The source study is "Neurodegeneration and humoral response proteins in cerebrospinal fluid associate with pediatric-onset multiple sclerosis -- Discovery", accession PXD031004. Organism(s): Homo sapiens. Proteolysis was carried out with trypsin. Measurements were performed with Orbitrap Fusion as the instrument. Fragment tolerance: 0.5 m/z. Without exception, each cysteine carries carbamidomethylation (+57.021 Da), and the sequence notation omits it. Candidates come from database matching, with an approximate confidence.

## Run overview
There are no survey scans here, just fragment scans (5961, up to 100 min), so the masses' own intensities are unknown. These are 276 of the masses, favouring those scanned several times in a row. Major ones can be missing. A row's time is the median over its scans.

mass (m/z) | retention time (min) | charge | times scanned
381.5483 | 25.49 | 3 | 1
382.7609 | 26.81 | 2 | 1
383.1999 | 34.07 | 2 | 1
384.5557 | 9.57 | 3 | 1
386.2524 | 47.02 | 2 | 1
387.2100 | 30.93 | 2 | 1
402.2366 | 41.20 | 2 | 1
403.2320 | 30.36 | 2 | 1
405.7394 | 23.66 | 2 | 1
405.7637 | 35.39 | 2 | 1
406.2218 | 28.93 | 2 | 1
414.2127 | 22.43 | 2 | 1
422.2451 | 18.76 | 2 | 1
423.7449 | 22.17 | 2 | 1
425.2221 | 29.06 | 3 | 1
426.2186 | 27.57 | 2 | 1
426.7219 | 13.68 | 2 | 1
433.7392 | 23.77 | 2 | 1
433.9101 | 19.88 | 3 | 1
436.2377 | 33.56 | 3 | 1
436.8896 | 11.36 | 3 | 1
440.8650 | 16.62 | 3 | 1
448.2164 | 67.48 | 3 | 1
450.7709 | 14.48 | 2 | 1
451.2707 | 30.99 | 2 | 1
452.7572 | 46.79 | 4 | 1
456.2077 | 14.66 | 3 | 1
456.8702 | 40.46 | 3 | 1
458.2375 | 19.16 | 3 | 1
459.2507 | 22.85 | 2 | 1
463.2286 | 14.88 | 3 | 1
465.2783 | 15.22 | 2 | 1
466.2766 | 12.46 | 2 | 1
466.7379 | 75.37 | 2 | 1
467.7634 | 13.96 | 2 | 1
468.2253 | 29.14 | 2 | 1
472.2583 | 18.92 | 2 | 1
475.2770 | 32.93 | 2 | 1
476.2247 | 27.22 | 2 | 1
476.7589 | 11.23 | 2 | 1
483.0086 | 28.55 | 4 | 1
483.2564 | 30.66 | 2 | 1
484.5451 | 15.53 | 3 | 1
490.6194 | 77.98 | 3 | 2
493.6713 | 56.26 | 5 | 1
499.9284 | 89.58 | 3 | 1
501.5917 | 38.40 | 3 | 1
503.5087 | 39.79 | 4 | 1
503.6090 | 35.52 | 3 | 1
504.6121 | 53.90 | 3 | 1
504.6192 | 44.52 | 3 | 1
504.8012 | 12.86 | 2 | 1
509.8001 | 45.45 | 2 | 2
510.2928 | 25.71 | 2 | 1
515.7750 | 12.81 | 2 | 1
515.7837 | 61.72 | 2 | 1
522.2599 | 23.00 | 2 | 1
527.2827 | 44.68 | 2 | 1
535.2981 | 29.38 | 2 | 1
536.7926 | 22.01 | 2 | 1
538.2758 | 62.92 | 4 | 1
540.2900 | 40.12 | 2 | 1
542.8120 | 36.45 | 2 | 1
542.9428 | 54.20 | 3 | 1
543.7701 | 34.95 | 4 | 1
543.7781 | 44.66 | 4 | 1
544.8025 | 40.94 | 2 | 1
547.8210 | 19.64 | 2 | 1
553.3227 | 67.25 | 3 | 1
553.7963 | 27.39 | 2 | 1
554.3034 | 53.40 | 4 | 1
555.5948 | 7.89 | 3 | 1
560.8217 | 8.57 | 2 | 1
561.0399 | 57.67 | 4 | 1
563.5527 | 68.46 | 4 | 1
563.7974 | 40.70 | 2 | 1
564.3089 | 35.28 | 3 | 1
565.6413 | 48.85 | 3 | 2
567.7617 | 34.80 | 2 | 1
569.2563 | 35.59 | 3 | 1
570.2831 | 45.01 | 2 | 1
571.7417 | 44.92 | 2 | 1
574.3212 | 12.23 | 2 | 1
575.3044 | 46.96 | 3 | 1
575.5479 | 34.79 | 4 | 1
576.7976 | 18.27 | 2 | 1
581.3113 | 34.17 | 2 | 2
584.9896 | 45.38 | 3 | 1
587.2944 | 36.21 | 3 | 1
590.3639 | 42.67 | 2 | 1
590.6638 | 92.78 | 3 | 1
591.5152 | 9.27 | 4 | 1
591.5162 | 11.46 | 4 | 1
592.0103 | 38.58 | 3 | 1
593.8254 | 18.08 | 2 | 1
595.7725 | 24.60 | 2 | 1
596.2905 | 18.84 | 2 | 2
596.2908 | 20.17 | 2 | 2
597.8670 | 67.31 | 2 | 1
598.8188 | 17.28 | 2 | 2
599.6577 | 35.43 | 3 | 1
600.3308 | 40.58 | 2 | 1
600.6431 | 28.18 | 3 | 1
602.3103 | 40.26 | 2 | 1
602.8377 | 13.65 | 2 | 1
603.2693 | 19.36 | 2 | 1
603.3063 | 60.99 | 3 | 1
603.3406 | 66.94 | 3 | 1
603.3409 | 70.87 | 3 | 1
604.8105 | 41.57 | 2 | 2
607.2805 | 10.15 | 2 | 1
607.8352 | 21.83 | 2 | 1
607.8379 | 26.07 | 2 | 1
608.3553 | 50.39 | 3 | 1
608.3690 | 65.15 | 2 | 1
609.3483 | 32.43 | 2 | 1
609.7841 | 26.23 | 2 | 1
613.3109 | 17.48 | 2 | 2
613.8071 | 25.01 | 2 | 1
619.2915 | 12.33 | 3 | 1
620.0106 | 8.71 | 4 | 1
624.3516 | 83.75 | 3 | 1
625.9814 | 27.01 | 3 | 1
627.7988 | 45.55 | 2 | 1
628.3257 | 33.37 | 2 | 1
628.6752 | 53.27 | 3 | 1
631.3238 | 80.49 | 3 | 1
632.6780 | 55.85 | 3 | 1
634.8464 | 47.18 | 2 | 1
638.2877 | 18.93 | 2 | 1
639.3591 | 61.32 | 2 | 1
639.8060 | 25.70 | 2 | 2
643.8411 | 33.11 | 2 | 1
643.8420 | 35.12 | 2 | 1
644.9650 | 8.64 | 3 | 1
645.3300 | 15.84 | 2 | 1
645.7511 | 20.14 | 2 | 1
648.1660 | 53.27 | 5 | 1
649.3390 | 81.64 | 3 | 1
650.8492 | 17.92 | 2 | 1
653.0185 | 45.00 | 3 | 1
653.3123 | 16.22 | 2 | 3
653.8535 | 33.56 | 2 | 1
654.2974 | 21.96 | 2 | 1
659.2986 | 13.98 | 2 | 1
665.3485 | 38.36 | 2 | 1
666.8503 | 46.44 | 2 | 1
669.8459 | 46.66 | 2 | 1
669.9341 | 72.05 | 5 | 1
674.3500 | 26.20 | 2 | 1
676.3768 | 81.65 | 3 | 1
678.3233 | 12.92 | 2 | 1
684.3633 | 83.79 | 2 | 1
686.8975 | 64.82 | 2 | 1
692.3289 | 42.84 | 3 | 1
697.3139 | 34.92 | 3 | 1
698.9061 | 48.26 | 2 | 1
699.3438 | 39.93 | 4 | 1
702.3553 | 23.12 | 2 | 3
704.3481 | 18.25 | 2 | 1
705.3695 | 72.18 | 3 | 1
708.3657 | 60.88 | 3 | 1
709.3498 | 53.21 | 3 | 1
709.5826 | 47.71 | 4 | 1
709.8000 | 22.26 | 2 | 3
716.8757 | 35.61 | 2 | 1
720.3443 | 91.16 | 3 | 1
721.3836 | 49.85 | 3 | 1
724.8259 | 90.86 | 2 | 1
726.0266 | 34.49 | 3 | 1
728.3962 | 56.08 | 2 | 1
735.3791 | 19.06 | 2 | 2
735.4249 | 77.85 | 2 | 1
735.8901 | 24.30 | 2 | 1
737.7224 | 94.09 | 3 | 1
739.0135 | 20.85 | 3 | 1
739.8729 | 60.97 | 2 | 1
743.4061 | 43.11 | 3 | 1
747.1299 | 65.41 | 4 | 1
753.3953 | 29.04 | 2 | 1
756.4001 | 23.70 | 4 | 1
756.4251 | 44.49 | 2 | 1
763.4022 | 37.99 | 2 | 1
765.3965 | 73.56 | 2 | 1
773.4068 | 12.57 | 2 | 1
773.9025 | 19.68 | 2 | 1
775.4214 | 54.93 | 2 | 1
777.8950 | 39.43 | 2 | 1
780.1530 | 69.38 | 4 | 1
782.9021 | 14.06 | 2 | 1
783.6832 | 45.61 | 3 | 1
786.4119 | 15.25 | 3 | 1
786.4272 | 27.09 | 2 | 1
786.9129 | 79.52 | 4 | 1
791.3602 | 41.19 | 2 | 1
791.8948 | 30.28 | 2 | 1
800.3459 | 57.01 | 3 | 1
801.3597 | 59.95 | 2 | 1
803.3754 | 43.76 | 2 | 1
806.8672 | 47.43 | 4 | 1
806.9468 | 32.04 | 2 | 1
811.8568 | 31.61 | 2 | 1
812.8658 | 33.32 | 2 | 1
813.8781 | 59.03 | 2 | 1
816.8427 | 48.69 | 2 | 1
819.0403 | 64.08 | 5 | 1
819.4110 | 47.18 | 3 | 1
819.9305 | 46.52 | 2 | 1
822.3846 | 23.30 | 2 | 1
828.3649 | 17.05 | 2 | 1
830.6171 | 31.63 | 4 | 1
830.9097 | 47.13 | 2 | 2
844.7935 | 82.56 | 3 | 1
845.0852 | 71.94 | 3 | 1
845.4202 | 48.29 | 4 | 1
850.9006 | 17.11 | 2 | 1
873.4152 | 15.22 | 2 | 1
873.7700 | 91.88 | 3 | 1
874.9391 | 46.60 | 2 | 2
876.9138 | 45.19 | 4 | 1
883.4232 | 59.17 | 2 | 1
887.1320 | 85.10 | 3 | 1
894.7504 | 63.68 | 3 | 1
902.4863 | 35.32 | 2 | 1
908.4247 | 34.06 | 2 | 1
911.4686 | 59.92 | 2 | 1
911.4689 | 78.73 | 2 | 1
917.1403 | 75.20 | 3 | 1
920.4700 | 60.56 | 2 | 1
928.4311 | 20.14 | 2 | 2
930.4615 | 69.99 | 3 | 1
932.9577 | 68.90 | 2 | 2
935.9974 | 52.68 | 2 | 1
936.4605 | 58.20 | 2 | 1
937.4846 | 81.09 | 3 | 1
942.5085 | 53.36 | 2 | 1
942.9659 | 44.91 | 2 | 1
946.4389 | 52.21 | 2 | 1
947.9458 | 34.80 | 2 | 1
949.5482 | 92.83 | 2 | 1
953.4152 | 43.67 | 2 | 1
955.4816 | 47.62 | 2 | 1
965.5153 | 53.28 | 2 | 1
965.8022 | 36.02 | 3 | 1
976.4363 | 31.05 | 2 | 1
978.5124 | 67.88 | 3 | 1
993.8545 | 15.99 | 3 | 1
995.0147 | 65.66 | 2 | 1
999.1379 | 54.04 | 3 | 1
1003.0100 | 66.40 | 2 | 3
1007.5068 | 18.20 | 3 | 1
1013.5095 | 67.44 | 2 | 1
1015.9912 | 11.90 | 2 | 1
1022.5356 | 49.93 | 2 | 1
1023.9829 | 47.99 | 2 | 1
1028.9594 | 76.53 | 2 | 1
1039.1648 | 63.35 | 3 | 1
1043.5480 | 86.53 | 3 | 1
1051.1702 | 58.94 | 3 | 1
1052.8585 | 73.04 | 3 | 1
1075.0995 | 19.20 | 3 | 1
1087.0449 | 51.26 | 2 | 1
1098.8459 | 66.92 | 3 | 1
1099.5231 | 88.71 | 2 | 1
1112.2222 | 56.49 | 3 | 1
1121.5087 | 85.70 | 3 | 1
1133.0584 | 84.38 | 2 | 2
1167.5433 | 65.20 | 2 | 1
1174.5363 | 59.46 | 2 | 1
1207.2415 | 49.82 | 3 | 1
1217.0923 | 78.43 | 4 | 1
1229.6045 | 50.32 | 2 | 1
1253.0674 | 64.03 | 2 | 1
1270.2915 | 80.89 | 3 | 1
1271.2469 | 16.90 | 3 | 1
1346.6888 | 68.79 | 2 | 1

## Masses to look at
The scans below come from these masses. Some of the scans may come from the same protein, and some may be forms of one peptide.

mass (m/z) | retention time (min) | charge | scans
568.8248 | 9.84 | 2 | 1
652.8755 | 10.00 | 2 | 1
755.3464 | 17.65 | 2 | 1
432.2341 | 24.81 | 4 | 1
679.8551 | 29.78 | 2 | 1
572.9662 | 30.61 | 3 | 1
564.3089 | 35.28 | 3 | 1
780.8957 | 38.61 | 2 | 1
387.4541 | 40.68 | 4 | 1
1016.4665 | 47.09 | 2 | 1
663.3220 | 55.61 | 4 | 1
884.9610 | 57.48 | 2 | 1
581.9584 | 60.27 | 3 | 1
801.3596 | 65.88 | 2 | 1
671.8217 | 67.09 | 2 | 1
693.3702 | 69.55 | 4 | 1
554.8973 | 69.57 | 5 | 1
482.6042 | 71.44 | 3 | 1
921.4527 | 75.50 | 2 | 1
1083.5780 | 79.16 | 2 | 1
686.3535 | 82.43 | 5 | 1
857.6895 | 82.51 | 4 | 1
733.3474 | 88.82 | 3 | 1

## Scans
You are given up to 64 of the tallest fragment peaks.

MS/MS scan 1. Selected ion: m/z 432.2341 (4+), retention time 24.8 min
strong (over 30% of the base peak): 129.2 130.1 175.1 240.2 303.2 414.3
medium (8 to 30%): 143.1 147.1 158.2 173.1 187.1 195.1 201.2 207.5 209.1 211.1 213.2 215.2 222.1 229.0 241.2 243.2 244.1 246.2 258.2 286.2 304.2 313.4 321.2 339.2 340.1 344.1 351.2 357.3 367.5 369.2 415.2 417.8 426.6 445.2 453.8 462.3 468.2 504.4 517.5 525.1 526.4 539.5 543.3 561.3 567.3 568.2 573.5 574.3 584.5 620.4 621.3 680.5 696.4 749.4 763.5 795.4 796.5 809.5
Potential peptides:
#1 TLTIGSAGKTFSATGWK, probability 40%
#2 something unlisted, probability 60%
Peaks accounted for: 129.2 (y(1)-H2O), 147.1 (y(1)), 187.1 (a(2)), 215.2 (b(2)), 351.2 (b(8)^2), 414.3 (y(12)^3), 539.5 (b(11)^2), 573.5 (b(6))

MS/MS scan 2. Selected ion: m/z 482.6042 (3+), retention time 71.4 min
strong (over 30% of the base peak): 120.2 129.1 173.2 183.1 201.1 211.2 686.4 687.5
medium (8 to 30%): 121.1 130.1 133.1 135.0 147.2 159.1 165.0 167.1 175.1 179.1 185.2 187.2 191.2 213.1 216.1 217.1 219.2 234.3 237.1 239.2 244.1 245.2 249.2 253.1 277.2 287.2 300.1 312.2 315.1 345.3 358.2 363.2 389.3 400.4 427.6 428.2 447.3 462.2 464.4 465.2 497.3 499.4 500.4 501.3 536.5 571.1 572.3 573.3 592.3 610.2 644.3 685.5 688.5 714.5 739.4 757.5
Potential peptides:
#1 FPLTNAIKDALAAT, probability 99%
Peaks accounted for: 191.2 (y(2)), 345.3 (y(7)^2), 358.2 (b(3)), 573.3 (b(5)), 757.5 (b(7))

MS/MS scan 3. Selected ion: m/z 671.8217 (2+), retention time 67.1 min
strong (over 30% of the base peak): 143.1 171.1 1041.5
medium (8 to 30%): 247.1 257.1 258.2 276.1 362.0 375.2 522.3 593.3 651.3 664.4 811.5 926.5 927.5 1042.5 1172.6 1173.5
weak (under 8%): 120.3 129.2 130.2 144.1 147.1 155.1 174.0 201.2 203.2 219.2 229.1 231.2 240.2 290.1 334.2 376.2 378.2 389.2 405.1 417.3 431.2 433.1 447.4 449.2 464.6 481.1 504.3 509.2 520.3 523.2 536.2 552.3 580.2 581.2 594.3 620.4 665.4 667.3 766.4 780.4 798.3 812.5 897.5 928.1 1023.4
Potential peptides:
#1 AVMDDFAAFVEK, probability 99%
Peaks accounted for: 129.2 (y(1)-H2O), 143.1 (a(2)), 147.1 (y(1)), 171.1 (b(2)), 258.2 (y(2)-H2O), 276.1 (y(2)), 375.2 (y(3)), 376.2 (y(3)+i), 389.2 (a(4)), 417.3 (b(4)), 522.3 (y(4)), 523.2 (y(4)+i), 593.3 (y(5)), 594.3 (y(5)+i), 651.3 (a(6)), 664.4 (y(6)), 665.4 (y(6)+i), 811.5 (y(7)), 812.5 (y(7)+i), 926.5 (y(8)), 927.5 (y(8)+i), 1023.4 (y(9)-H2O), 1041.5 (y(9)), 1042.5 (y(9)+i), 1172.6 (y(10)), 1173.5 (y(10)+i)

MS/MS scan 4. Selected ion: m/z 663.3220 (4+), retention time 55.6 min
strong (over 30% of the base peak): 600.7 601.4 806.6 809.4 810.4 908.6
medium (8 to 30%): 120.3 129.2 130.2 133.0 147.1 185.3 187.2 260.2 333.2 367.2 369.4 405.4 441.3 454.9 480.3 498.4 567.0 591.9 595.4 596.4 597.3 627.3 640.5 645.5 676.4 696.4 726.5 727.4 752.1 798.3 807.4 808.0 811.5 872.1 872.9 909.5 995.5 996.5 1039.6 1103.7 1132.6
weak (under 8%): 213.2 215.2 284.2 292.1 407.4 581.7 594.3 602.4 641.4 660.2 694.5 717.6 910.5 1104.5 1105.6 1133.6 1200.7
Potential peptides:
#1 LVRPEVDVMCTAFHDNEETFLK, probability 99%
Peaks accounted for: 129.2 (y(1)-H2O), 147.1 (y(1)), 185.3 (b(3)^2), 213.2 (b(2)), 260.2 (y(2)), 369.4 (b(3)), 405.4 (b(7)^2), 407.4 (y(3)), 454.9 (b(8)^2), 498.4 (y(8)^2), 567.0 (y(9)^2), 581.7 (y(14)^3), 595.4 (b(5)), 596.4 (b(5)+i), 600.7 (b(10)^2), 640.5 (y(10)^2), 694.5 (b(6)), 726.5 (y(12)^2), 806.6 (y(13)^2), 809.4 (b(7)), 810.4 (b(7)+i), 872.1 (y(14)^2), 908.6 (b(8)), 909.5 (b(8)+i), 995.5 (y(8)), 996.5 (y(8)+i), 1039.6 (b(9)), 1132.6 (y(9)), 1133.6 (y(9)+i)

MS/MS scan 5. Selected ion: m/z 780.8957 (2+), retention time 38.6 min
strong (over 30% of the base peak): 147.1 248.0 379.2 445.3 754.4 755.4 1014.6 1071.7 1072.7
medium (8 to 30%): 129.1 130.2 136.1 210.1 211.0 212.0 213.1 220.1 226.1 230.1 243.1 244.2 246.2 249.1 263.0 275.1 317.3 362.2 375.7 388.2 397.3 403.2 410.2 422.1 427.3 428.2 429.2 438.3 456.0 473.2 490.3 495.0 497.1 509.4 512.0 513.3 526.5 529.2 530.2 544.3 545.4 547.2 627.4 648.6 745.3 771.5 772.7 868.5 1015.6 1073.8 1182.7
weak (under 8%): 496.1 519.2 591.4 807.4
Potential peptides:
#1 SCNQGPYPLVQAVK, probability 99%
Peaks accounted for: 129.1 (y(1)-H2O), 136.1 (Imm-Y), 147.1 (y(1)), 220.1 (a(2)), 230.1 (b(2)-H2O), 246.2 (y(2)), 248.0 (b(2)), 317.3 (y(3)), 362.2 (b(3)), 427.3 (y(4)-H2O), 428.2 (y(4)-NH3), 445.3 (y(4)), 473.2 (b(4)-NH3), 490.3 (b(4)), 519.2 (a(5)), 529.2 (b(5)-H2O), 530.2 (b(5)-NH3), 544.3 (y(5)), 547.2 (b(5)), 591.4 (y(11)-H2O^2), 754.4 (y(7)), 755.4 (y(7)+i), 807.4 (b(7)), 1014.6 (y(9)), 1015.6 (y(9)+i), 1071.7 (y(10)), 1072.7 (y(10)+i)

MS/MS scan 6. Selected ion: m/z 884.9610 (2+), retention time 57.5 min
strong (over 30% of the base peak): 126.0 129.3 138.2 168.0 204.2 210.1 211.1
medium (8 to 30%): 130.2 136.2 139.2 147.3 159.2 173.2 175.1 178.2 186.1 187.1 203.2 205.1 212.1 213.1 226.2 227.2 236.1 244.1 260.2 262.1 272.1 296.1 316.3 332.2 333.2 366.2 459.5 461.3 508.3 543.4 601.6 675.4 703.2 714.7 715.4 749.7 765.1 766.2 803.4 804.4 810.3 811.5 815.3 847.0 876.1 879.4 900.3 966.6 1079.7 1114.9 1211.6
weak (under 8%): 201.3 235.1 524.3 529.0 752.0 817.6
Potential peptides:
#1 DKSEVMLYQTINSLK, probability 90%
Peaks accounted for: 129.3 (y(1)-H2O), 136.2 (Imm-Y), 147.3 (y(1)), 226.2 (b(2)-H2O), 244.1 (b(2)), 260.2 (y(2)), 461.3 (y(4)), 675.4 (y(6)), 803.4 (b(7) or y(7)), 876.1 (precursor-H2O^2), 966.6 (y(8) or b(8)), 1079.7 (y(9))

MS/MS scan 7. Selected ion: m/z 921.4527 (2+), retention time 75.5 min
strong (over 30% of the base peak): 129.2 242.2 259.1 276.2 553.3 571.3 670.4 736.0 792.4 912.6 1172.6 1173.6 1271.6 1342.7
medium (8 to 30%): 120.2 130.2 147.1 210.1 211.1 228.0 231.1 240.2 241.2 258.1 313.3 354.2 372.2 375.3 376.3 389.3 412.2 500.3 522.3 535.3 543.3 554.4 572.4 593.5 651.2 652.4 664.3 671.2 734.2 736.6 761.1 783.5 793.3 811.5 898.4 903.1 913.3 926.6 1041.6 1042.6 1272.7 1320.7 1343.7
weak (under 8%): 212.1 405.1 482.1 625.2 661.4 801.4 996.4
Relative to scan 3, the neutral mass is about 499.26 Da heavier. Shared peaks include scan 3's y(3), y(4), y(5), y(6), y(7), y(8), y(9) and y(10). Shifted by that mass: scan 3's b(2) to 670.4 (b(6) here).
Potential peptides:
#1 EQ[Deamidated]LKAVMDDFAAFVEK, probability 95%
Peaks accounted for: 120.2 (Imm-F), 129.2 (y(1)-H2O), 147.1 (y(1)), 231.1 (a(2)), 241.2 (b(2)-H2O), 258.1 (y(2)-H2O), 259.1 (b(2)), 276.2 (y(2)), 354.2 (b(3)-H2O), 372.2 (b(3)), 375.3 (y(3)), 482.1 (b(4)-H2O), 500.3 (b(4)), 522.3 (y(4)), 543.3 (a(5)), 553.3 (b(5)-H2O), 571.3 (b(5)), 572.4 (b(5)+i), 593.5 (y(5)), 625.2 (b(11)^2), 652.4 (b(6)-H2O), 664.3 (y(6)), 670.4 (b(6)), 671.2 (b(6)+i), 736.0 (y(13)^2), 783.5 (b(7)-H2O or y(14)-H2O^2), 792.4 (y(14)^2), 801.4 (b(7)), 811.5 (y(7)), 912.6 (precursor-H2O^2), 926.6 (y(8)), 1041.6 (y(9)), 1172.6 (y(10)), 1173.6 (y(10)+i), 1271.6 (y(11)), 1272.7 (y(11)+i), 1320.7 (b(12)), 1342.7 (y(12)), 1343.7 (y(12)+i)

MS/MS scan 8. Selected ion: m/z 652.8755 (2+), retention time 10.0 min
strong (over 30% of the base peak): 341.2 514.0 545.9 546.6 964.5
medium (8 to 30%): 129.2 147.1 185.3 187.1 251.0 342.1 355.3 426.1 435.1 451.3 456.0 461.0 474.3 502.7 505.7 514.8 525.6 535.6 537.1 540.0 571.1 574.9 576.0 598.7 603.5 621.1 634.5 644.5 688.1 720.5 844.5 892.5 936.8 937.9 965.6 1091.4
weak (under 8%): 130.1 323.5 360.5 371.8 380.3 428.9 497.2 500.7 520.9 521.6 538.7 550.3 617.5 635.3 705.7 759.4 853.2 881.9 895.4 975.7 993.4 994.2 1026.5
Potential peptides:
#1 QPPRGPSAAAKPK, probability 90%
Peaks accounted for: 129.2 (y(1)-H2O), 147.1 (y(1)), 355.3 (y(3)-NH3), 451.3 (a(4)), 497.2 (y(5)-NH3), 514.0 (y(5)), 720.5 (b(7)), 844.5 (b(9)-H2O)

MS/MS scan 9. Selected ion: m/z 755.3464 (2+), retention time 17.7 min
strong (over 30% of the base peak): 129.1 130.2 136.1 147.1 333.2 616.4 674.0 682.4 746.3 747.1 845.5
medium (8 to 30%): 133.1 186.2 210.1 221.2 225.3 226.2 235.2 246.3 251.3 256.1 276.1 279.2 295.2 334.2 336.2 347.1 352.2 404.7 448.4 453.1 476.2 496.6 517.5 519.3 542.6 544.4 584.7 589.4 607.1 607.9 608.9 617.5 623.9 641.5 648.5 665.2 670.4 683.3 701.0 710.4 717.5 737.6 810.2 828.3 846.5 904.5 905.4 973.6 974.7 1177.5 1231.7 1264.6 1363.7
Potential peptides:
#1 YDGSNKYYADSVK, probability 99%
Peaks accounted for: 129.1 (y(1)-H2O), 147.1 (y(1)), 246.3 (y(2)), 251.3 (a(2)), 279.2 (b(2)), 333.2 (y(3)), 336.2 (b(3)), 448.4 (y(4)), 519.3 (y(5) or b(5)-H2O), 544.4 (y(9)^2), 589.4 (b(10)^2), 616.4 (y(11)^2), 674.0 (y(12)^2), 682.4 (y(6)), 683.3 (y(6)+i), 746.3 (precursor-H2O^2), 828.3 (b(7)), 845.5 (y(7)), 846.5 (y(7)+i), 973.6 (y(8)), 974.7 (y(8)+i), 1177.5 (b(10)), 1231.7 (y(11)), 1264.6 (b(11)), 1363.7 (b(12))

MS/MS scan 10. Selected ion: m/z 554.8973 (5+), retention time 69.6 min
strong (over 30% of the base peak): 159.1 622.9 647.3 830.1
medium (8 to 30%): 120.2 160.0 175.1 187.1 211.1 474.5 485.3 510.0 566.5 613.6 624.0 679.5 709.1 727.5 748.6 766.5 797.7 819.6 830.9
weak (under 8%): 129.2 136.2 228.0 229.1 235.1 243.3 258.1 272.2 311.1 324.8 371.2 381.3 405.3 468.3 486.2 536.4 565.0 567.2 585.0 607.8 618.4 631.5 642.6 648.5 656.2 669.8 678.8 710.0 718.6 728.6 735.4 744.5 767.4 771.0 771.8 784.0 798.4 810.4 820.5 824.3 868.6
Potential peptides:
#1 SVPPFLRTHGFDGLDLAWLYPGRR, probability 99%
Peaks accounted for: 120.2 (Imm-F), 136.2 (Imm-Y), 159.1 (Imm-W), 175.1 (y(1)), 187.1 (b(2)), 468.3 (y(4)-NH3), 474.5 (y(7)^2), 485.3 (y(4)), 486.2 (y(4)+i), 510.0 (y(8)^2), 566.5 (y(9)^2), 709.1 (y(12)^2), 748.6 (y(19)^3), 766.5 (y(13)^2), 797.7 (y(20)^3 or b(7)), 830.1 (y(21)^3)

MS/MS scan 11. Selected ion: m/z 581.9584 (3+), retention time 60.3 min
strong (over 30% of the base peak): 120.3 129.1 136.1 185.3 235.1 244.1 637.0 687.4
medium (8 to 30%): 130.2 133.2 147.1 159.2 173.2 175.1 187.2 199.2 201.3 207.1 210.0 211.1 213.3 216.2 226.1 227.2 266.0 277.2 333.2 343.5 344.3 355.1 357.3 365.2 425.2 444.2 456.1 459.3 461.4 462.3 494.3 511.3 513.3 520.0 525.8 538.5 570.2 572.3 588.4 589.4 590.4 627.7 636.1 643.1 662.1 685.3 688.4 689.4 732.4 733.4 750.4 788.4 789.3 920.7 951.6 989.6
Potential peptides:
#1 YAASSYLSLTPEQWK, probability 90%
Peaks accounted for: 129.1 (y(1)-H2O), 136.1 (Imm-Y), 147.1 (y(1)), 159.2 (Imm-W), 207.1 (a(2)), 235.1 (b(2)), 333.2 (y(2)), 344.3 (y(5)^2), 365.2 (a(4)), 444.2 (y(3)-NH3), 461.4 (y(3)), 687.4 (y(5)), 688.4 (y(5)+i), 788.4 (y(6))

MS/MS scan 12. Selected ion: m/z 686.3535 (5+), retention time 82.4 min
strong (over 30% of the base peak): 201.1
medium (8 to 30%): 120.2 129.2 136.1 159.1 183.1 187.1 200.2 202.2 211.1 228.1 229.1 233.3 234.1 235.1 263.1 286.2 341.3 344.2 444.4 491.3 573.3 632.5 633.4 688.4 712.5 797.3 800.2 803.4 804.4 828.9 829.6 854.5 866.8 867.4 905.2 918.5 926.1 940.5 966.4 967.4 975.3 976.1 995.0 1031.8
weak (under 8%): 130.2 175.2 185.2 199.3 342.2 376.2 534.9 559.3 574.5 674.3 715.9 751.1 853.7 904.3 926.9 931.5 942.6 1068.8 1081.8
Potential peptides:
#1 DLDFINLLSFDFHGSWEKPLITGHNSPLSK, probability 99%
Peaks accounted for: 120.2 (Imm-F), 129.2 (y(1)-H2O), 159.1 (Imm-W), 201.1 (a(2)), 211.1 (b(2)-H2O), 229.1 (b(2)), 344.2 (b(3)), 444.4 (y(4)), 491.3 (b(4)), 632.5 (y(12)^2), 712.5 (y(19)^3), 803.4 (a(7)), 828.9 (y(22)^3), 866.8 (y(23)^3), 904.3 (y(24)^3), 926.1 (y(17)^2), 940.5 (y(9)), 995.0 (y(18)^2)

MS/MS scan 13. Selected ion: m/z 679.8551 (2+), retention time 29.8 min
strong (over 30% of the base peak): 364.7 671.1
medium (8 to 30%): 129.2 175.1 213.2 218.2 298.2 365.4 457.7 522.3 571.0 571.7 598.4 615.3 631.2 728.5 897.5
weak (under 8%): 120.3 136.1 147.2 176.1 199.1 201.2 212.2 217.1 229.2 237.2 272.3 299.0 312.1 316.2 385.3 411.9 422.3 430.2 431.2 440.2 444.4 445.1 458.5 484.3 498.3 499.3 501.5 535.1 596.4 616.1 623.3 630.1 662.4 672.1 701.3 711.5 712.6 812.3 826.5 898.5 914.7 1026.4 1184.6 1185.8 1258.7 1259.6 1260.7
Potential peptides:
#1 AEEERLRQEAK, probability 35%
#2 something unlisted, probability 65%
Peaks accounted for: 129.2 (y(1)-H2O), 147.2 (y(1)), 218.2 (y(2)), 364.7 (b(6)^2), 571.0 (y(9)-H2O^2), 615.3 (b(5)), 631.2 (y(5)), 671.1 (precursor-H2O^2), 728.5 (b(6))

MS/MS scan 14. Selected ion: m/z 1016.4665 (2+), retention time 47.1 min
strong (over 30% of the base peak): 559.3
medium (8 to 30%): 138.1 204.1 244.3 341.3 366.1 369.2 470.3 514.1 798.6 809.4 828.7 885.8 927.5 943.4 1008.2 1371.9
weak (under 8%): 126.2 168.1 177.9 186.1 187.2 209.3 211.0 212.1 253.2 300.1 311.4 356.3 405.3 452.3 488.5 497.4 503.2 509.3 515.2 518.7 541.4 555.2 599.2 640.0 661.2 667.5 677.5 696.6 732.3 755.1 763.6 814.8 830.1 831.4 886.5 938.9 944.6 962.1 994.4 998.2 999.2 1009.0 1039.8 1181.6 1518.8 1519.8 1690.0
Against scan 4, this peptide measures about 618.34 Da lighter. Shared peaks include that scan's b(3) and b(7). Shifted by that mass: scan 4's y(9) to 514.1 (y(4) here).
Potential peptides:
#1 LVRPEVDVMCTAFHDNE, probability 99%
Peaks accounted for: 341.3 (a(3)), 369.2 (b(3)), 514.1 (y(4)), 515.2 (y(4)+i), 661.2 (y(5)), 732.3 (y(6)), 809.4 (b(7)), 828.7 (b(14)^2), 885.8 (b(15)^2), 943.4 (b(16)^2), 1008.2 (precursor-NH3^2), 1181.6 (b(10)-H2O)

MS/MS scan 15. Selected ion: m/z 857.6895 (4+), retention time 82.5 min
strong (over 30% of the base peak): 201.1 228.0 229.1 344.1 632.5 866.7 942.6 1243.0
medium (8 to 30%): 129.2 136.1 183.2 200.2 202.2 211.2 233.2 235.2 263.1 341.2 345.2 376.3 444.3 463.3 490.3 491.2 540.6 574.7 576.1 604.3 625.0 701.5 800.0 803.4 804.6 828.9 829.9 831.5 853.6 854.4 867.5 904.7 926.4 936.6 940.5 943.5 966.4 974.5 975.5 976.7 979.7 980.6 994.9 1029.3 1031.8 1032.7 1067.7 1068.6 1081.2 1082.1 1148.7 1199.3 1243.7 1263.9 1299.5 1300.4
Same neutral mass as scan 12, at another charge and at about the same time. Recurring here: that scan's b(3), b(4), y(4), y(9), y(12)^2, y(18)^2, y(22)^3 and y(23)^3.
Potential peptides:
#1 DLDFINLLSFDFHGSWEKPLITGHNSPLSK, probability 99%
Peaks accounted for: 129.2 (y(1)-H2O), 201.1 (a(2)), 211.2 (b(2)-H2O), 229.1 (b(2)), 344.1 (b(3)), 444.3 (y(4)), 491.2 (b(4)), 604.3 (b(5)), 632.5 (y(12)^2), 800.0 (y(21)^3), 803.4 (a(7)), 828.9 (y(22)^3), 831.5 (b(7)), 854.4 (y(15)^2), 866.7 (y(23)^3), 926.4 (y(17)^2 or b(8)-H2O), 940.5 (y(9)), 942.6 (y(25)^3), 994.9 (y(18)^2), 1148.7 (y(11)-H2O), 1199.3 (y(21)^2), 1243.0 (y(22)^2), 1263.9 (y(12)), 1299.5 (y(23)^2)

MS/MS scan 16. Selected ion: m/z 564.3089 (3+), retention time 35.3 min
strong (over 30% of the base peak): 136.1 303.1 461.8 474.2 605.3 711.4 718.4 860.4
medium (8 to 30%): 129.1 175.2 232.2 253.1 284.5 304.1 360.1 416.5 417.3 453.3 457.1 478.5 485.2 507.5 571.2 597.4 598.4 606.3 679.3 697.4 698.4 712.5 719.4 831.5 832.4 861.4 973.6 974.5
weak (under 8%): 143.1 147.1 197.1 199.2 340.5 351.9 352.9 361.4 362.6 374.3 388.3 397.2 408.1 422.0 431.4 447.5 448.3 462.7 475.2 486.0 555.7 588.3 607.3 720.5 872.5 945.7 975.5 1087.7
Potential peptides:
#1 IRYYTYLIMNKGR, probability 99%
Peaks accounted for: 136.1 (Imm-Y), 175.2 (y(1)), 232.2 (y(2)), 253.1 (b(2)-NH3), 303.1 (y(5)^2), 416.5 (y(7)^2), 474.2 (y(4)), 475.2 (y(4)+i), 478.5 (b(7)-H2O^2), 588.3 (y(5)-NH3), 605.3 (y(5)), 606.3 (y(5)+i), 679.3 (b(5)-H2O), 697.4 (b(5)), 698.4 (b(5)+i), 711.4 (y(11)^2), 718.4 (y(6)), 719.4 (y(6)+i), 831.5 (y(7)), 860.4 (b(6)), 861.4 (b(6)+i), 973.6 (b(7))

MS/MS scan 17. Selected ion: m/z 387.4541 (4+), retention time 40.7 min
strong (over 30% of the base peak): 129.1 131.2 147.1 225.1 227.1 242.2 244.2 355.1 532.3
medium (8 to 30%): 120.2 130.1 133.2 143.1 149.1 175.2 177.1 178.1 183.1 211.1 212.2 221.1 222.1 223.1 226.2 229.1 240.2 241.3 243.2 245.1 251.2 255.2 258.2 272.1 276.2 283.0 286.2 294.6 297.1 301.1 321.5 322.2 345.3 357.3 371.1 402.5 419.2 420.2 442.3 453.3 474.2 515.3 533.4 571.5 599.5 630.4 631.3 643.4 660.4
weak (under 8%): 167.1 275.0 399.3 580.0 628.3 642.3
Potential peptides:
#1 AAFPPPEQKTAFDK, probability 99%
Peaks accounted for: 120.2 (Imm-F), 129.1 (y(1)-H2O), 143.1 (b(2)), 147.1 (y(1)), 272.1 (b(3)-H2O), 419.2 (y(7)^2), 532.3 (y(9)^2), 643.4 (b(12)^2)

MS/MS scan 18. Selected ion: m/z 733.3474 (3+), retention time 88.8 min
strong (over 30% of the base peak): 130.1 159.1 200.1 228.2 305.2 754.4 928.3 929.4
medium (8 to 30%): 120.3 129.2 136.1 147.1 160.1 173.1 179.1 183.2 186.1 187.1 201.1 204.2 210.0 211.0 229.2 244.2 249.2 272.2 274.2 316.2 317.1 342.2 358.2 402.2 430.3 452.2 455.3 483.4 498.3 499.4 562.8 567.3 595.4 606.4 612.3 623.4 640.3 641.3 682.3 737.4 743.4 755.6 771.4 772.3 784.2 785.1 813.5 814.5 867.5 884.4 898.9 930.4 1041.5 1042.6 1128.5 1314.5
Potential peptides:
#1 NLNLGGAMIWSIDMDDFTGK, probability 99%
Peaks accounted for: 129.2 (y(1)-H2O), 130.1 (y(1)-NH3), 147.1 (y(1)), 159.1 (Imm-W), 200.1 (a(2)), 204.2 (y(2)), 228.2 (b(2)), 305.2 (y(3)), 342.2 (b(3)), 452.2 (y(4)), 455.3 (b(4)), 567.3 (y(5)), 623.4 (b(7)-NH3), 640.3 (b(7)), 682.3 (y(6)), 743.4 (a(8)), 754.4 (b(8)-NH3), 755.6 (b(8)-NH3+i), 771.4 (b(8)), 813.5 (y(7)), 814.5 (y(7)+i), 867.5 (b(9)-NH3), 884.4 (b(9)), 928.3 (y(8)), 929.4 (y(8)+i), 1041.5 (y(9)), 1042.6 (y(19)^2), 1128.5 (y(10)), 1314.5 (y(11))

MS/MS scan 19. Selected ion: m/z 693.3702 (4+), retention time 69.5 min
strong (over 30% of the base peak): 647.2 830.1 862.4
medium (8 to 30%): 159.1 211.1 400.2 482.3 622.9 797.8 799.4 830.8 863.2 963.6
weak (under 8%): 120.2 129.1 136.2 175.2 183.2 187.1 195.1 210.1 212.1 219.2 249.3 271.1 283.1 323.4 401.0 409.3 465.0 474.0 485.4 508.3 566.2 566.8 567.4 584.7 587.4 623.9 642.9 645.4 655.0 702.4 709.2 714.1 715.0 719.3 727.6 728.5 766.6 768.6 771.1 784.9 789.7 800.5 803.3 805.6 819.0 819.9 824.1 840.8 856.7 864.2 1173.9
The same neutral mass as scan 10, in a different charge state and at about the same time. Shared peaks include scan 10's b(2), y(1), y(4), y(13)^2 and y(21)^3.
Potential peptides:
#1 SVPPFLRTHGFDGLDLAWLYPGRR, probability 99%
Peaks accounted for: 120.2 (Imm-F), 136.2 (Imm-Y), 159.1 (Imm-W), 175.2 (y(1)), 187.1 (b(2)), 485.4 (y(4)), 766.6 (y(13)^2), 797.8 (y(20)^3), 830.1 (y(21)^3), 862.4 (y(22)^3)

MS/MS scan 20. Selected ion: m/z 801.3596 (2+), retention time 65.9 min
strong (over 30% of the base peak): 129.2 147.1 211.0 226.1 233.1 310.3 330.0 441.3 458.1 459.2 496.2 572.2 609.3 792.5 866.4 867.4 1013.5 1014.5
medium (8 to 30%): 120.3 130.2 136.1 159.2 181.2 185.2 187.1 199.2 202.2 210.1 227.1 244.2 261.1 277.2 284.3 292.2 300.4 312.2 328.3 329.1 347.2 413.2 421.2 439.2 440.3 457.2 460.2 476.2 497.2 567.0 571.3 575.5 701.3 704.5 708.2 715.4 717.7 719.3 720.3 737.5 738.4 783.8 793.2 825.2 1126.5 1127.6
Potential peptides:
#1 KDEADMSNYNSSIK, probability 90%
Peaks accounted for: 129.2 (y(1)-H2O), 136.1 (Imm-Y), 147.1 (y(1)), 226.1 (b(2)-H2O), 244.2 (b(2)), 347.2 (y(3)), 413.2 (y(7)^2), 737.5 (y(13)^2), 792.5 (precursor-H2O^2), 825.2 (y(7))

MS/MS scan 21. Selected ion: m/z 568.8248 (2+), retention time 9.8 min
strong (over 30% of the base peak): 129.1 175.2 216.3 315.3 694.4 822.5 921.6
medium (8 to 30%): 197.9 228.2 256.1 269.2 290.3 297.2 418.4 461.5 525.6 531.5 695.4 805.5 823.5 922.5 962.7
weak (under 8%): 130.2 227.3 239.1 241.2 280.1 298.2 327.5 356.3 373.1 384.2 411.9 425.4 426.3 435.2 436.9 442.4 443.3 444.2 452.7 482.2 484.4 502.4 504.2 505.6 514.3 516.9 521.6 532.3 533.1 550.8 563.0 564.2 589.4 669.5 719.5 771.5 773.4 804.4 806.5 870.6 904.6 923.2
Potential peptides:
#1 SKVQYLKDR, probability 99%
Peaks accounted for: 175.2 (y(1)), 216.3 (b(2)), 290.3 (y(2)), 297.2 (b(3)-H2O), 315.3 (b(3)), 411.9 (y(6)^2), 418.4 (y(3)), 425.4 (b(4)-H2O), 443.3 (b(4)), 461.5 (y(7)^2), 525.6 (y(8)^2), 531.5 (y(4)), 532.3 (y(4)+i), 589.4 (b(5)-NH3), 694.4 (y(5)), 695.4 (y(5)+i), 719.5 (b(6)), 805.5 (y(6)-NH3), 806.5 (y(6)-NH3+i), 822.5 (y(6)), 823.5 (y(6)+i), 904.6 (y(7)-NH3), 921.6 (y(7)), 922.5 (y(7)+i), 962.7 (b(8))

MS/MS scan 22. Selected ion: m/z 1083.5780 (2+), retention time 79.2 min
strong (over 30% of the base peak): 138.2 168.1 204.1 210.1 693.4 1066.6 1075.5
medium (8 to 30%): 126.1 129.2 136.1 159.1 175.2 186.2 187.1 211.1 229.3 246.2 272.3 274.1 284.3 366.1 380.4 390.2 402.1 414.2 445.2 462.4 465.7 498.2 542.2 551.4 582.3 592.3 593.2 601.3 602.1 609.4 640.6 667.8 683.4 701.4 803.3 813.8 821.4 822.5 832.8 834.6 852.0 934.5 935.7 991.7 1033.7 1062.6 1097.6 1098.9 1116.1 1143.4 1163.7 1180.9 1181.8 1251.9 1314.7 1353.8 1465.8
Potential peptides:
#1 NQGNTWLTAFVLKTFAQAR, probability 99%
Peaks accounted for: 159.1 (Imm-W), 175.2 (y(1)), 229.3 (y(2)-NH3), 246.2 (y(2)), 272.3 (a(3)), 414.2 (b(4)), 445.2 (y(4)), 498.2 (b(5)-NH3), 592.3 (y(5)), 683.4 (b(6)-H2O), 693.4 (y(6)), 701.4 (b(6)), 821.4 (y(7)), 822.5 (y(7)+i), 934.5 (y(8)), 1033.7 (y(9)), 1075.5 (precursor-NH3^2), 1163.7 (y(10)-NH3), 1180.9 (y(10)), 1181.8 (y(10)+i), 1251.9 (y(11)), 1465.8 (y(13))

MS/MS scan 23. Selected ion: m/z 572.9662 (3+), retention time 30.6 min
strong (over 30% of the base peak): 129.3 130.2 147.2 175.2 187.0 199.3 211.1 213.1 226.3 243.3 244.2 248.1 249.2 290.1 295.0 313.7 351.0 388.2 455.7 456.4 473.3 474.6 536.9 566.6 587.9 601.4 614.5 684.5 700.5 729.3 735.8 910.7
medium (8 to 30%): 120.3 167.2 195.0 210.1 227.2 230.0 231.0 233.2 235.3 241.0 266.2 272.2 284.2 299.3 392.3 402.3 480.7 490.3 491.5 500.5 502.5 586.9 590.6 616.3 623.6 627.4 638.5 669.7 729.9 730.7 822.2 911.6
Compared with scan 5, this peptide measures about 156.10 Da heavier. Shared peaks include scan 5's b(2) and b(4). Moved by the same mass: scan 5's y(2) to 402.3 (y(3) here), y(3) to 473.3 (y(4) here), y(4) to 601.4 (y(5) here), y(5) to 700.5 (y(6) here), y(7) to 910.7 (y(8) here).
Potential peptides:
#1 SCNQGPYPLVQAVKR, probability 99%
Peaks accounted for: 175.2 (y(1)), 230.0 (b(2)-H2O), 248.1 (b(2)), 272.2 (y(7)^3), 402.3 (y(3)), 455.7 (y(8)^2), 473.3 (y(4)), 490.3 (b(4)), 500.5 (b(9)-H2O^2), 601.4 (y(5)), 614.5 (y(11)^2), 616.3 (a(6)), 700.5 (y(6)), 735.8 (y(13)^2), 910.7 (y(8)), 911.6 (y(8)+i)

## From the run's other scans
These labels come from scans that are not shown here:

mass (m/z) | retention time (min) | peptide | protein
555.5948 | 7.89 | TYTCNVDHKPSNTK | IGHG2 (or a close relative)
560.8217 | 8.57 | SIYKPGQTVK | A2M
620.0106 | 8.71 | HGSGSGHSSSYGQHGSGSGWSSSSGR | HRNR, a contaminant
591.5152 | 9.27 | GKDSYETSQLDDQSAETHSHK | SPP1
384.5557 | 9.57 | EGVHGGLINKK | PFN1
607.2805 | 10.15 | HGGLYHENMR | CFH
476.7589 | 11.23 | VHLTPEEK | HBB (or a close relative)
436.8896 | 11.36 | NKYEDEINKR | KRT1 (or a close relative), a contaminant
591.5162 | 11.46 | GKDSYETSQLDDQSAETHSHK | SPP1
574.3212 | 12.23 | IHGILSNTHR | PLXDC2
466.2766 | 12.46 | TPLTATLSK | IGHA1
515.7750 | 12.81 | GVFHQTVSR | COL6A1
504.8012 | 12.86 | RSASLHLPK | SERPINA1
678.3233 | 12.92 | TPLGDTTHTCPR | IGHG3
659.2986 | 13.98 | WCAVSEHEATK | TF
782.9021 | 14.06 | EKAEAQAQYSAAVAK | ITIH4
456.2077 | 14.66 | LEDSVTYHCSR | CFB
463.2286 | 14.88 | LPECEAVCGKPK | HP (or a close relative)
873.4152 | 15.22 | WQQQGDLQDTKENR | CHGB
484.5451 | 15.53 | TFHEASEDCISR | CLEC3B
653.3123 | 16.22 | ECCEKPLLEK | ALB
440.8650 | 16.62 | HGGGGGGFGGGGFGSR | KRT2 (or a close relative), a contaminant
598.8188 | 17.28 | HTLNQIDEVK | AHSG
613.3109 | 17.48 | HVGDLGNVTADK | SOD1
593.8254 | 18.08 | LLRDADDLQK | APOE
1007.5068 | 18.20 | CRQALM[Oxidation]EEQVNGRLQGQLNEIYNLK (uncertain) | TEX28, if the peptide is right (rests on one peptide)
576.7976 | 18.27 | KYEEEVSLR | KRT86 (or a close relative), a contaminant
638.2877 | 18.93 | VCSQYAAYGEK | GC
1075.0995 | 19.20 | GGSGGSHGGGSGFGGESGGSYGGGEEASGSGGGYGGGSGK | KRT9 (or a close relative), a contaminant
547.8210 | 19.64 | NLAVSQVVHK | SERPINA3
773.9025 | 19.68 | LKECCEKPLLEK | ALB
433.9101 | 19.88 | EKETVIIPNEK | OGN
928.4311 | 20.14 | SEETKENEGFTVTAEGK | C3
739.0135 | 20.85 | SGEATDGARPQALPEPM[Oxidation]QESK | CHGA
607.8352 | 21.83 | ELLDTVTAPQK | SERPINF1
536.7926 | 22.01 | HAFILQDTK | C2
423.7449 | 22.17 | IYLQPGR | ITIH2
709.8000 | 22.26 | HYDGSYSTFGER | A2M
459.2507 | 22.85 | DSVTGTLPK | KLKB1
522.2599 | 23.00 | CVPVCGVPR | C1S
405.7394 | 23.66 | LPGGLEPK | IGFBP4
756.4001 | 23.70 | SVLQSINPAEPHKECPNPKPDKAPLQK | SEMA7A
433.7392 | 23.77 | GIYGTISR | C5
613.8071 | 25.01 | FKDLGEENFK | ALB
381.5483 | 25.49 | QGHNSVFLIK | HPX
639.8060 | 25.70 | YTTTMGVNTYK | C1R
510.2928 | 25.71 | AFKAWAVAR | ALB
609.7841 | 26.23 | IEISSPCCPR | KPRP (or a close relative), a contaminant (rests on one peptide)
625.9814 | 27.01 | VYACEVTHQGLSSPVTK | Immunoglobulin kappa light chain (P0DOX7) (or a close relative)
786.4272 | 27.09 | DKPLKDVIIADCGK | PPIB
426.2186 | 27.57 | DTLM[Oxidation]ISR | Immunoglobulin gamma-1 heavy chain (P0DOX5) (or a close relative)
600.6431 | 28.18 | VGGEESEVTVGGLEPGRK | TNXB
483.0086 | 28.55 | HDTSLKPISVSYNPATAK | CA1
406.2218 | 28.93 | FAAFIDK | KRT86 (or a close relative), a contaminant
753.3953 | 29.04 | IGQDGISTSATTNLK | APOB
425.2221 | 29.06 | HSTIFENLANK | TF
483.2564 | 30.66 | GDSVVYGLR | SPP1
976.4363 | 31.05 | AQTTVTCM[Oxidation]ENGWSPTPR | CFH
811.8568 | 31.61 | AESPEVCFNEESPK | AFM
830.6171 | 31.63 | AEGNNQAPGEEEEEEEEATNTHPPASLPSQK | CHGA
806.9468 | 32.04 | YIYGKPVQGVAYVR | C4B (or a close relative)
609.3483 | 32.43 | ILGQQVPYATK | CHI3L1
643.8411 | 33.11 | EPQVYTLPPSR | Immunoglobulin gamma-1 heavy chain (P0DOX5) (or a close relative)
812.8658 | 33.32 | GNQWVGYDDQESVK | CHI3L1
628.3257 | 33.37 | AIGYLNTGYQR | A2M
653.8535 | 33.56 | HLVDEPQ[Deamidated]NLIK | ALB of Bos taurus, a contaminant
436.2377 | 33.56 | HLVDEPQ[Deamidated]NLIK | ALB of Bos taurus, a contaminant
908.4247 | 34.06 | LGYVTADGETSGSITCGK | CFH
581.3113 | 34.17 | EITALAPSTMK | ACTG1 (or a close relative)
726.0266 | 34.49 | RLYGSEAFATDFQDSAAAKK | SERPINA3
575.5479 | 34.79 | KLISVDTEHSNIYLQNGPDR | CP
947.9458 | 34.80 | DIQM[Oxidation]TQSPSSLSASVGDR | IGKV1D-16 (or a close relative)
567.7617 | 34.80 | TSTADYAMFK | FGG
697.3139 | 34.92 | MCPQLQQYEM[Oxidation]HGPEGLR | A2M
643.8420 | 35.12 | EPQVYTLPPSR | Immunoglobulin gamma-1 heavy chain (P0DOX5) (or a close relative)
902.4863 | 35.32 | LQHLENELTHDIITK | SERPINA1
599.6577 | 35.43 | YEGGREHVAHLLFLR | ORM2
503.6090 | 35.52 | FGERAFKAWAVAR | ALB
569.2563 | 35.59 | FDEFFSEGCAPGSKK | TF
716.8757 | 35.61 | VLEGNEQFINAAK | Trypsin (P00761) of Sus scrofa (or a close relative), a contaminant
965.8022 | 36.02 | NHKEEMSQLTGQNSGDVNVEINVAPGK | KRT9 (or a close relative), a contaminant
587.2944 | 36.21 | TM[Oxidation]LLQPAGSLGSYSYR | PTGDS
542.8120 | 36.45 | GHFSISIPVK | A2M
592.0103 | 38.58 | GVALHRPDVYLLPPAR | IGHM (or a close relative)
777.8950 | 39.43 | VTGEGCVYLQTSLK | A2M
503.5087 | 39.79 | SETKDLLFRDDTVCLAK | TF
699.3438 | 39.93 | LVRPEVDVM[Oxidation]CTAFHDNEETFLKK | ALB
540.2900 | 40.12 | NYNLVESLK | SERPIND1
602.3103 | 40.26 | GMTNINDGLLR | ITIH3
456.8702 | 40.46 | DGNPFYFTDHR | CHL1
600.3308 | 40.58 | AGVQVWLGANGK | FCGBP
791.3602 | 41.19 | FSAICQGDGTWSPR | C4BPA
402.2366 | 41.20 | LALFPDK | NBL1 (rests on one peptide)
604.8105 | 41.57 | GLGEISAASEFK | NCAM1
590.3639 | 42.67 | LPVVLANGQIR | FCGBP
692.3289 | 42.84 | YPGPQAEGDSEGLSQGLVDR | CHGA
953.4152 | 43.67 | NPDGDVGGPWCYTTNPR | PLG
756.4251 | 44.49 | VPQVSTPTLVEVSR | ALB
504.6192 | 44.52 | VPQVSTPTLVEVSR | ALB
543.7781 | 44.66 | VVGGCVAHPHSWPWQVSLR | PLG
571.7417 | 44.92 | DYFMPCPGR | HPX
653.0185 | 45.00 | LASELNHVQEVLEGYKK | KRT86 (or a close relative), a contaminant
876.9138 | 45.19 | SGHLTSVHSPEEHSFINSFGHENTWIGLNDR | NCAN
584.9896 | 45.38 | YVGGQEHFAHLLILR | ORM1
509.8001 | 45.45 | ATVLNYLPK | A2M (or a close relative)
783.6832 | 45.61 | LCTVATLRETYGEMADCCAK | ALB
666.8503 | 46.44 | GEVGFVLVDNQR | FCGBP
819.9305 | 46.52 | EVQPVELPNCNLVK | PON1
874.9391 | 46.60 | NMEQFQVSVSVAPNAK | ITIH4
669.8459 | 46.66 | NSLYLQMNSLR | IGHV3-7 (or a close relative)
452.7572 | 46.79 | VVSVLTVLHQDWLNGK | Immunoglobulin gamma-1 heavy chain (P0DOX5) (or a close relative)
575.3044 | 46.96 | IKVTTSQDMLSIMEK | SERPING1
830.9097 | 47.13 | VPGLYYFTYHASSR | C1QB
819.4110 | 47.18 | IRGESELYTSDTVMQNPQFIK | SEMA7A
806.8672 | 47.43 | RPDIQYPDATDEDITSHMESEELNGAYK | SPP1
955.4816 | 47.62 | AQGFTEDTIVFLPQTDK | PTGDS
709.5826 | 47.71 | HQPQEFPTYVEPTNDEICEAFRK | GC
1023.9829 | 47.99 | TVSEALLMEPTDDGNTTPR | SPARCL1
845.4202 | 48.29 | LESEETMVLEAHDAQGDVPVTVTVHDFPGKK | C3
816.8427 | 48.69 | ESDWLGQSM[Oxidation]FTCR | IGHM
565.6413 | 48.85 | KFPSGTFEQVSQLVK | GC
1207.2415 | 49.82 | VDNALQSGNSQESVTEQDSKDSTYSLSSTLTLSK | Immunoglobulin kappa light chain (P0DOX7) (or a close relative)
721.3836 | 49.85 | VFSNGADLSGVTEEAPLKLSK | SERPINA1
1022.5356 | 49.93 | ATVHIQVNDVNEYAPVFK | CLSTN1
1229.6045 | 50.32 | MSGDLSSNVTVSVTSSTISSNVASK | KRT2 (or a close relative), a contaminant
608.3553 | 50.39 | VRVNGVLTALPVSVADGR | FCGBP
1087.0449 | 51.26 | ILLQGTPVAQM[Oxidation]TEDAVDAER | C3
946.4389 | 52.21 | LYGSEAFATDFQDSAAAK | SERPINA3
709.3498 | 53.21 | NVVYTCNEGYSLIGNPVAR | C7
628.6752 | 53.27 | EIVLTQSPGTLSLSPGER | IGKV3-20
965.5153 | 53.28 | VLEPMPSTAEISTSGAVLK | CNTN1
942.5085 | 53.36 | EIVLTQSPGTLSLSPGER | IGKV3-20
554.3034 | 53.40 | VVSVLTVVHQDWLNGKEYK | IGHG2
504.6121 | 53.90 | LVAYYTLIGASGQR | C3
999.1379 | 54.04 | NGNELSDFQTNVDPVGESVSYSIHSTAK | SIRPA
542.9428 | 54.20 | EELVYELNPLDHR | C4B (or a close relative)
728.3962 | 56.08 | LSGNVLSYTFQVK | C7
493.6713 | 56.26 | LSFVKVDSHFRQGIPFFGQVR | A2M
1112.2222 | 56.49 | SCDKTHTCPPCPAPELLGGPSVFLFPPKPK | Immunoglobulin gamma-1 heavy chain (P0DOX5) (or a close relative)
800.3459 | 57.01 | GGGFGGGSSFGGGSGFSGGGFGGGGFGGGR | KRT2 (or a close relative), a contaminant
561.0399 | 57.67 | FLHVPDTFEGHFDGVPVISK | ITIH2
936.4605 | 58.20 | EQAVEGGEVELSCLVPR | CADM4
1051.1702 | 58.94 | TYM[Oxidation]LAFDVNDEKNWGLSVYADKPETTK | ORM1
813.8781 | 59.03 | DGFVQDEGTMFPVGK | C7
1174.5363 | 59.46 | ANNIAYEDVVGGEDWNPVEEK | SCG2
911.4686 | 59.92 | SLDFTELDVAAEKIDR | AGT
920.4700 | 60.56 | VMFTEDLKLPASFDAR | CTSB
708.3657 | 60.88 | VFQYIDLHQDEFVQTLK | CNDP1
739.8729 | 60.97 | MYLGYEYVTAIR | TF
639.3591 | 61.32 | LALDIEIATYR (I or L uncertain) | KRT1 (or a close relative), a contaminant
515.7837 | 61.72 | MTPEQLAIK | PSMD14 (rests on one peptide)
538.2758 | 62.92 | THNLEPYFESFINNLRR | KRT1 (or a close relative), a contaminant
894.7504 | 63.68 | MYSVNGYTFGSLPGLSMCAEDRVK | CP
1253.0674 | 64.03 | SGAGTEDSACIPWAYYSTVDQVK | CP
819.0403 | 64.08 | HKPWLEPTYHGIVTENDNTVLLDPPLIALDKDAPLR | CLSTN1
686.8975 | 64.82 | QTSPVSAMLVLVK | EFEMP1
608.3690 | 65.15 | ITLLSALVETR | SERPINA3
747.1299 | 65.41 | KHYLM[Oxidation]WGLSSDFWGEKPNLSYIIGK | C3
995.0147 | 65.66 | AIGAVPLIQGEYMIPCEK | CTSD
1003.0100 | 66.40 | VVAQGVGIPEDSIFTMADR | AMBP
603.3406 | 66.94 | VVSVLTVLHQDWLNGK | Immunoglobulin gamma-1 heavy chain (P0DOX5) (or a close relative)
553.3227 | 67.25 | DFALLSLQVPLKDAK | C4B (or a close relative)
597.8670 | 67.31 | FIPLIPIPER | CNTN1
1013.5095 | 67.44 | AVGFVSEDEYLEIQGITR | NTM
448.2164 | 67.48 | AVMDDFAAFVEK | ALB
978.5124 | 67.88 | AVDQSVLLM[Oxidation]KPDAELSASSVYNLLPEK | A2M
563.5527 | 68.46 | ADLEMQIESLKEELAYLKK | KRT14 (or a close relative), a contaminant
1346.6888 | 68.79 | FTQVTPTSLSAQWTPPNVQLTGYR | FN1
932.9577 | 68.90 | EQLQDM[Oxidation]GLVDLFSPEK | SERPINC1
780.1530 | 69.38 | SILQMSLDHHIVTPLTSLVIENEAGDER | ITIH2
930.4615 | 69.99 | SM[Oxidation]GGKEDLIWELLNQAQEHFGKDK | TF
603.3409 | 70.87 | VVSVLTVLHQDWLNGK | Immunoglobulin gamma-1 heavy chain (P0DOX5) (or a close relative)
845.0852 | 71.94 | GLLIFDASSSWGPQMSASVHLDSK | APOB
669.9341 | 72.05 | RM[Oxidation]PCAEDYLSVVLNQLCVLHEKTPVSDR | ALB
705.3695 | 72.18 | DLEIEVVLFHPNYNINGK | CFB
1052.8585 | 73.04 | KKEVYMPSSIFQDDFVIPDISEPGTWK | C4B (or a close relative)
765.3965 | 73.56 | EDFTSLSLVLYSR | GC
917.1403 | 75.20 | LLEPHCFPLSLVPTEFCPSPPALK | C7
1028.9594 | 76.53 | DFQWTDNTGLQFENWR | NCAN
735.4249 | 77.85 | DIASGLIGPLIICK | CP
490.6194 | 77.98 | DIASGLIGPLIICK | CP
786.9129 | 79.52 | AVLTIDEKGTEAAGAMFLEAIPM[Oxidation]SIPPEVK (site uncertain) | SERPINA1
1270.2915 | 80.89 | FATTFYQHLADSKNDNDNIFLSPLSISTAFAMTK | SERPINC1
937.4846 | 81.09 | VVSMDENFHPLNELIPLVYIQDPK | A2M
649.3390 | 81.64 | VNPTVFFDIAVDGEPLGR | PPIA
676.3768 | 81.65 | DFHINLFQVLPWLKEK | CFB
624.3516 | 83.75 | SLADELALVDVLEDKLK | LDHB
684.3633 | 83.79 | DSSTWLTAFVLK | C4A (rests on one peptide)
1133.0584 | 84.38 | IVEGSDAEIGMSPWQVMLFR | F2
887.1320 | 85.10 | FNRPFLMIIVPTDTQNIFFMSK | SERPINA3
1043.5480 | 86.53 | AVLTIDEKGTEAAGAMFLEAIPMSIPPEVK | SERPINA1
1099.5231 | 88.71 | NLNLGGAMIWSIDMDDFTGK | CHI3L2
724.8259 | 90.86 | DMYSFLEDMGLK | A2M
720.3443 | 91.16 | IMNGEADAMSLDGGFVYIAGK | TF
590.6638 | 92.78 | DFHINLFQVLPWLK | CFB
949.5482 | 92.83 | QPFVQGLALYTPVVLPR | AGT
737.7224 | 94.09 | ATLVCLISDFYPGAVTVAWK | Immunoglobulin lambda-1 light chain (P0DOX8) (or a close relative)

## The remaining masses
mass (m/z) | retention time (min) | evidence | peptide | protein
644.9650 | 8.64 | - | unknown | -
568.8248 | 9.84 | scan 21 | SKVQYLKDR | CHI3L1
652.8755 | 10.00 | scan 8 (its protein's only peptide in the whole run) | QPPRGPSAAAKPK | FBXL6 (rests on one peptide)
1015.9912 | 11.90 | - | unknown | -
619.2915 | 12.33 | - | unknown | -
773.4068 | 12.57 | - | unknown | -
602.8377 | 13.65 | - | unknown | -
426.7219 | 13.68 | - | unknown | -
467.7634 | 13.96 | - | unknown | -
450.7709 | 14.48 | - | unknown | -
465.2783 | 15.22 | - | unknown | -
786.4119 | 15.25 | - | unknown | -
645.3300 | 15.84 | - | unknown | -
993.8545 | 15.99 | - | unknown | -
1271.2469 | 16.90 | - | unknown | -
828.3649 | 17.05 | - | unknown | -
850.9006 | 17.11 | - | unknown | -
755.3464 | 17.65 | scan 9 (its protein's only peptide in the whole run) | YDGSNKYYADSVK | IGHV3-30-3 (or a close relative) (rests on one peptide)
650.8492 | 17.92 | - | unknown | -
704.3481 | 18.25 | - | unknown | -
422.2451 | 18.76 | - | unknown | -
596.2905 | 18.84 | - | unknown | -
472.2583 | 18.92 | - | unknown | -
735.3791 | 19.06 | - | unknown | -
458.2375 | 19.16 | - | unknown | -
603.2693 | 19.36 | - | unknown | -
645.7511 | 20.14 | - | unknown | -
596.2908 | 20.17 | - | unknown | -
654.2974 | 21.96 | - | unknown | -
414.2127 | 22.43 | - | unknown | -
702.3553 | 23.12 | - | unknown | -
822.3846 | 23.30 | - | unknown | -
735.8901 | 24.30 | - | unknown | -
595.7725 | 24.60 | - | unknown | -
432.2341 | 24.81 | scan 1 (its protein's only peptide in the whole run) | TLTIGSAGKTFSATGWK (only a guess) | KYAT1, if the peptide is right (rests on one peptide)
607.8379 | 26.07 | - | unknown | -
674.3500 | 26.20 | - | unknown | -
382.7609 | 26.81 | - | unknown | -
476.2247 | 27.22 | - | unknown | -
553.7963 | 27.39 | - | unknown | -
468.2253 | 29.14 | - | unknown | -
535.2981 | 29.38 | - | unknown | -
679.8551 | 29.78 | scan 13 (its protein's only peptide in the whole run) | AEEERLRQEAK (only a guess) | EIF3A, if the peptide is right (rests on one peptide)
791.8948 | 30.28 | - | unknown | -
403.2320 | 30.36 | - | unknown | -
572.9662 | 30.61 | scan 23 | SCNQGPYPLVQAVKR | CHI3L2
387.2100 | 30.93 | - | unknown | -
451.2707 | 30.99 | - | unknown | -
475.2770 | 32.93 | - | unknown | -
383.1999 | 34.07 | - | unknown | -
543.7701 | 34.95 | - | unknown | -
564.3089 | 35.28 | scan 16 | IRYYTYLIMNKGR | C3
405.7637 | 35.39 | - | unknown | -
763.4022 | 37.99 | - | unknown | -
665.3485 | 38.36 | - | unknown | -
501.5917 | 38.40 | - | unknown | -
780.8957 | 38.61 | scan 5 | SCNQGPYPLVQAVK | CHI3L2
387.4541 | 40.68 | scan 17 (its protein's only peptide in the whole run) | AAFPPPEQKTAFDK | SCAF4 (rests on one peptide)
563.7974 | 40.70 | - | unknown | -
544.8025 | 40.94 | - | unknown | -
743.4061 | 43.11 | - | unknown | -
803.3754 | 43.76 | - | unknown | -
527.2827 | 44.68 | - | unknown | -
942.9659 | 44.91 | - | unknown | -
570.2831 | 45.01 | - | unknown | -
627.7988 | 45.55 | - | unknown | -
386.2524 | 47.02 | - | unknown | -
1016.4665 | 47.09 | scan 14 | LVRPEVDVMCTAFHDNE | ALB
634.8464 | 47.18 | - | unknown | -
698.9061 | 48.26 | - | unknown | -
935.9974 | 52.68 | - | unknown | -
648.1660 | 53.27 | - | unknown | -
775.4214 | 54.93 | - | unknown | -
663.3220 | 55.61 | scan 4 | LVRPEVDVMCTAFHDNEETFLK | ALB
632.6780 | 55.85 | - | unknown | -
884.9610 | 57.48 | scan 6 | DKSEVMLYQTINSLK | CHI3L2
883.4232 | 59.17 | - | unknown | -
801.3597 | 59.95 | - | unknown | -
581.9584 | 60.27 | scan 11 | YAASSYLSLTPEQWK | Immunoglobulin lambda-1 light chain (P0DOX8) (or a close relative)
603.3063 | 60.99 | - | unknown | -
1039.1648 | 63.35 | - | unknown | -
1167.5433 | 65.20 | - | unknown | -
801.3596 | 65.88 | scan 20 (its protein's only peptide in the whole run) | KDEADMSNYNSSIK | CABS1 (rests on one peptide)
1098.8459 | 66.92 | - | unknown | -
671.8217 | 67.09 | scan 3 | AVMDDFAAFVEK | ALB
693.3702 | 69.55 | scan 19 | SVPPFLRTHGFDGLDLAWLYPGRR | CHI3L1
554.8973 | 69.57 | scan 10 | SVPPFLRTHGFDGLDLAWLYPGRR | CHI3L1
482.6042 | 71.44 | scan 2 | FPLTNAIKDALAAT | CHI3L1
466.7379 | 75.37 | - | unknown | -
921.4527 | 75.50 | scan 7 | EQ[Deamidated]LKAVMDDFAAFVEK | ALB
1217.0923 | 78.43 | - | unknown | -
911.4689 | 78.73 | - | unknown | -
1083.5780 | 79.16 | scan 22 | NQGNTWLTAFVLKTFAQAR | A2M (or a close relative)
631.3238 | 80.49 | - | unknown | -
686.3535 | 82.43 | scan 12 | DLDFINLLSFDFHGSWEKPLITGHNSPLSK | CHI3L2
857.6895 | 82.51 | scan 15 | DLDFINLLSFDFHGSWEKPLITGHNSPLSK | CHI3L2
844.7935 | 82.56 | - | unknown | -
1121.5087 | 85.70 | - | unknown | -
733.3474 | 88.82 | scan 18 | NLNLGGAMIWSIDMDDFTGK | CHI3L2
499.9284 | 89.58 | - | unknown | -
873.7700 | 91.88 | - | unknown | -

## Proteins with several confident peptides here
- Scans 2, 10, 19 and 21: 3 peptides of Chitinase-3-like protein 1 (CHI3L1, P36222). These scans cover residues 122-145, 336-344 and 370-383 of its 383 residues.
- Scans 3, 4, 7 and 14: 4 peptides of Albumin (ALB, P02768). These scans cover residues 139-160 and 566-581 of its 609 residues.
- Scans 5, 6, 12, 15, 18 and 23: 5 peptides of Chitinase-3-like protein 2 (CHI3L2, Q15782). These scans cover residues 75-89, 203-232 and 351-385 of its 390 residues.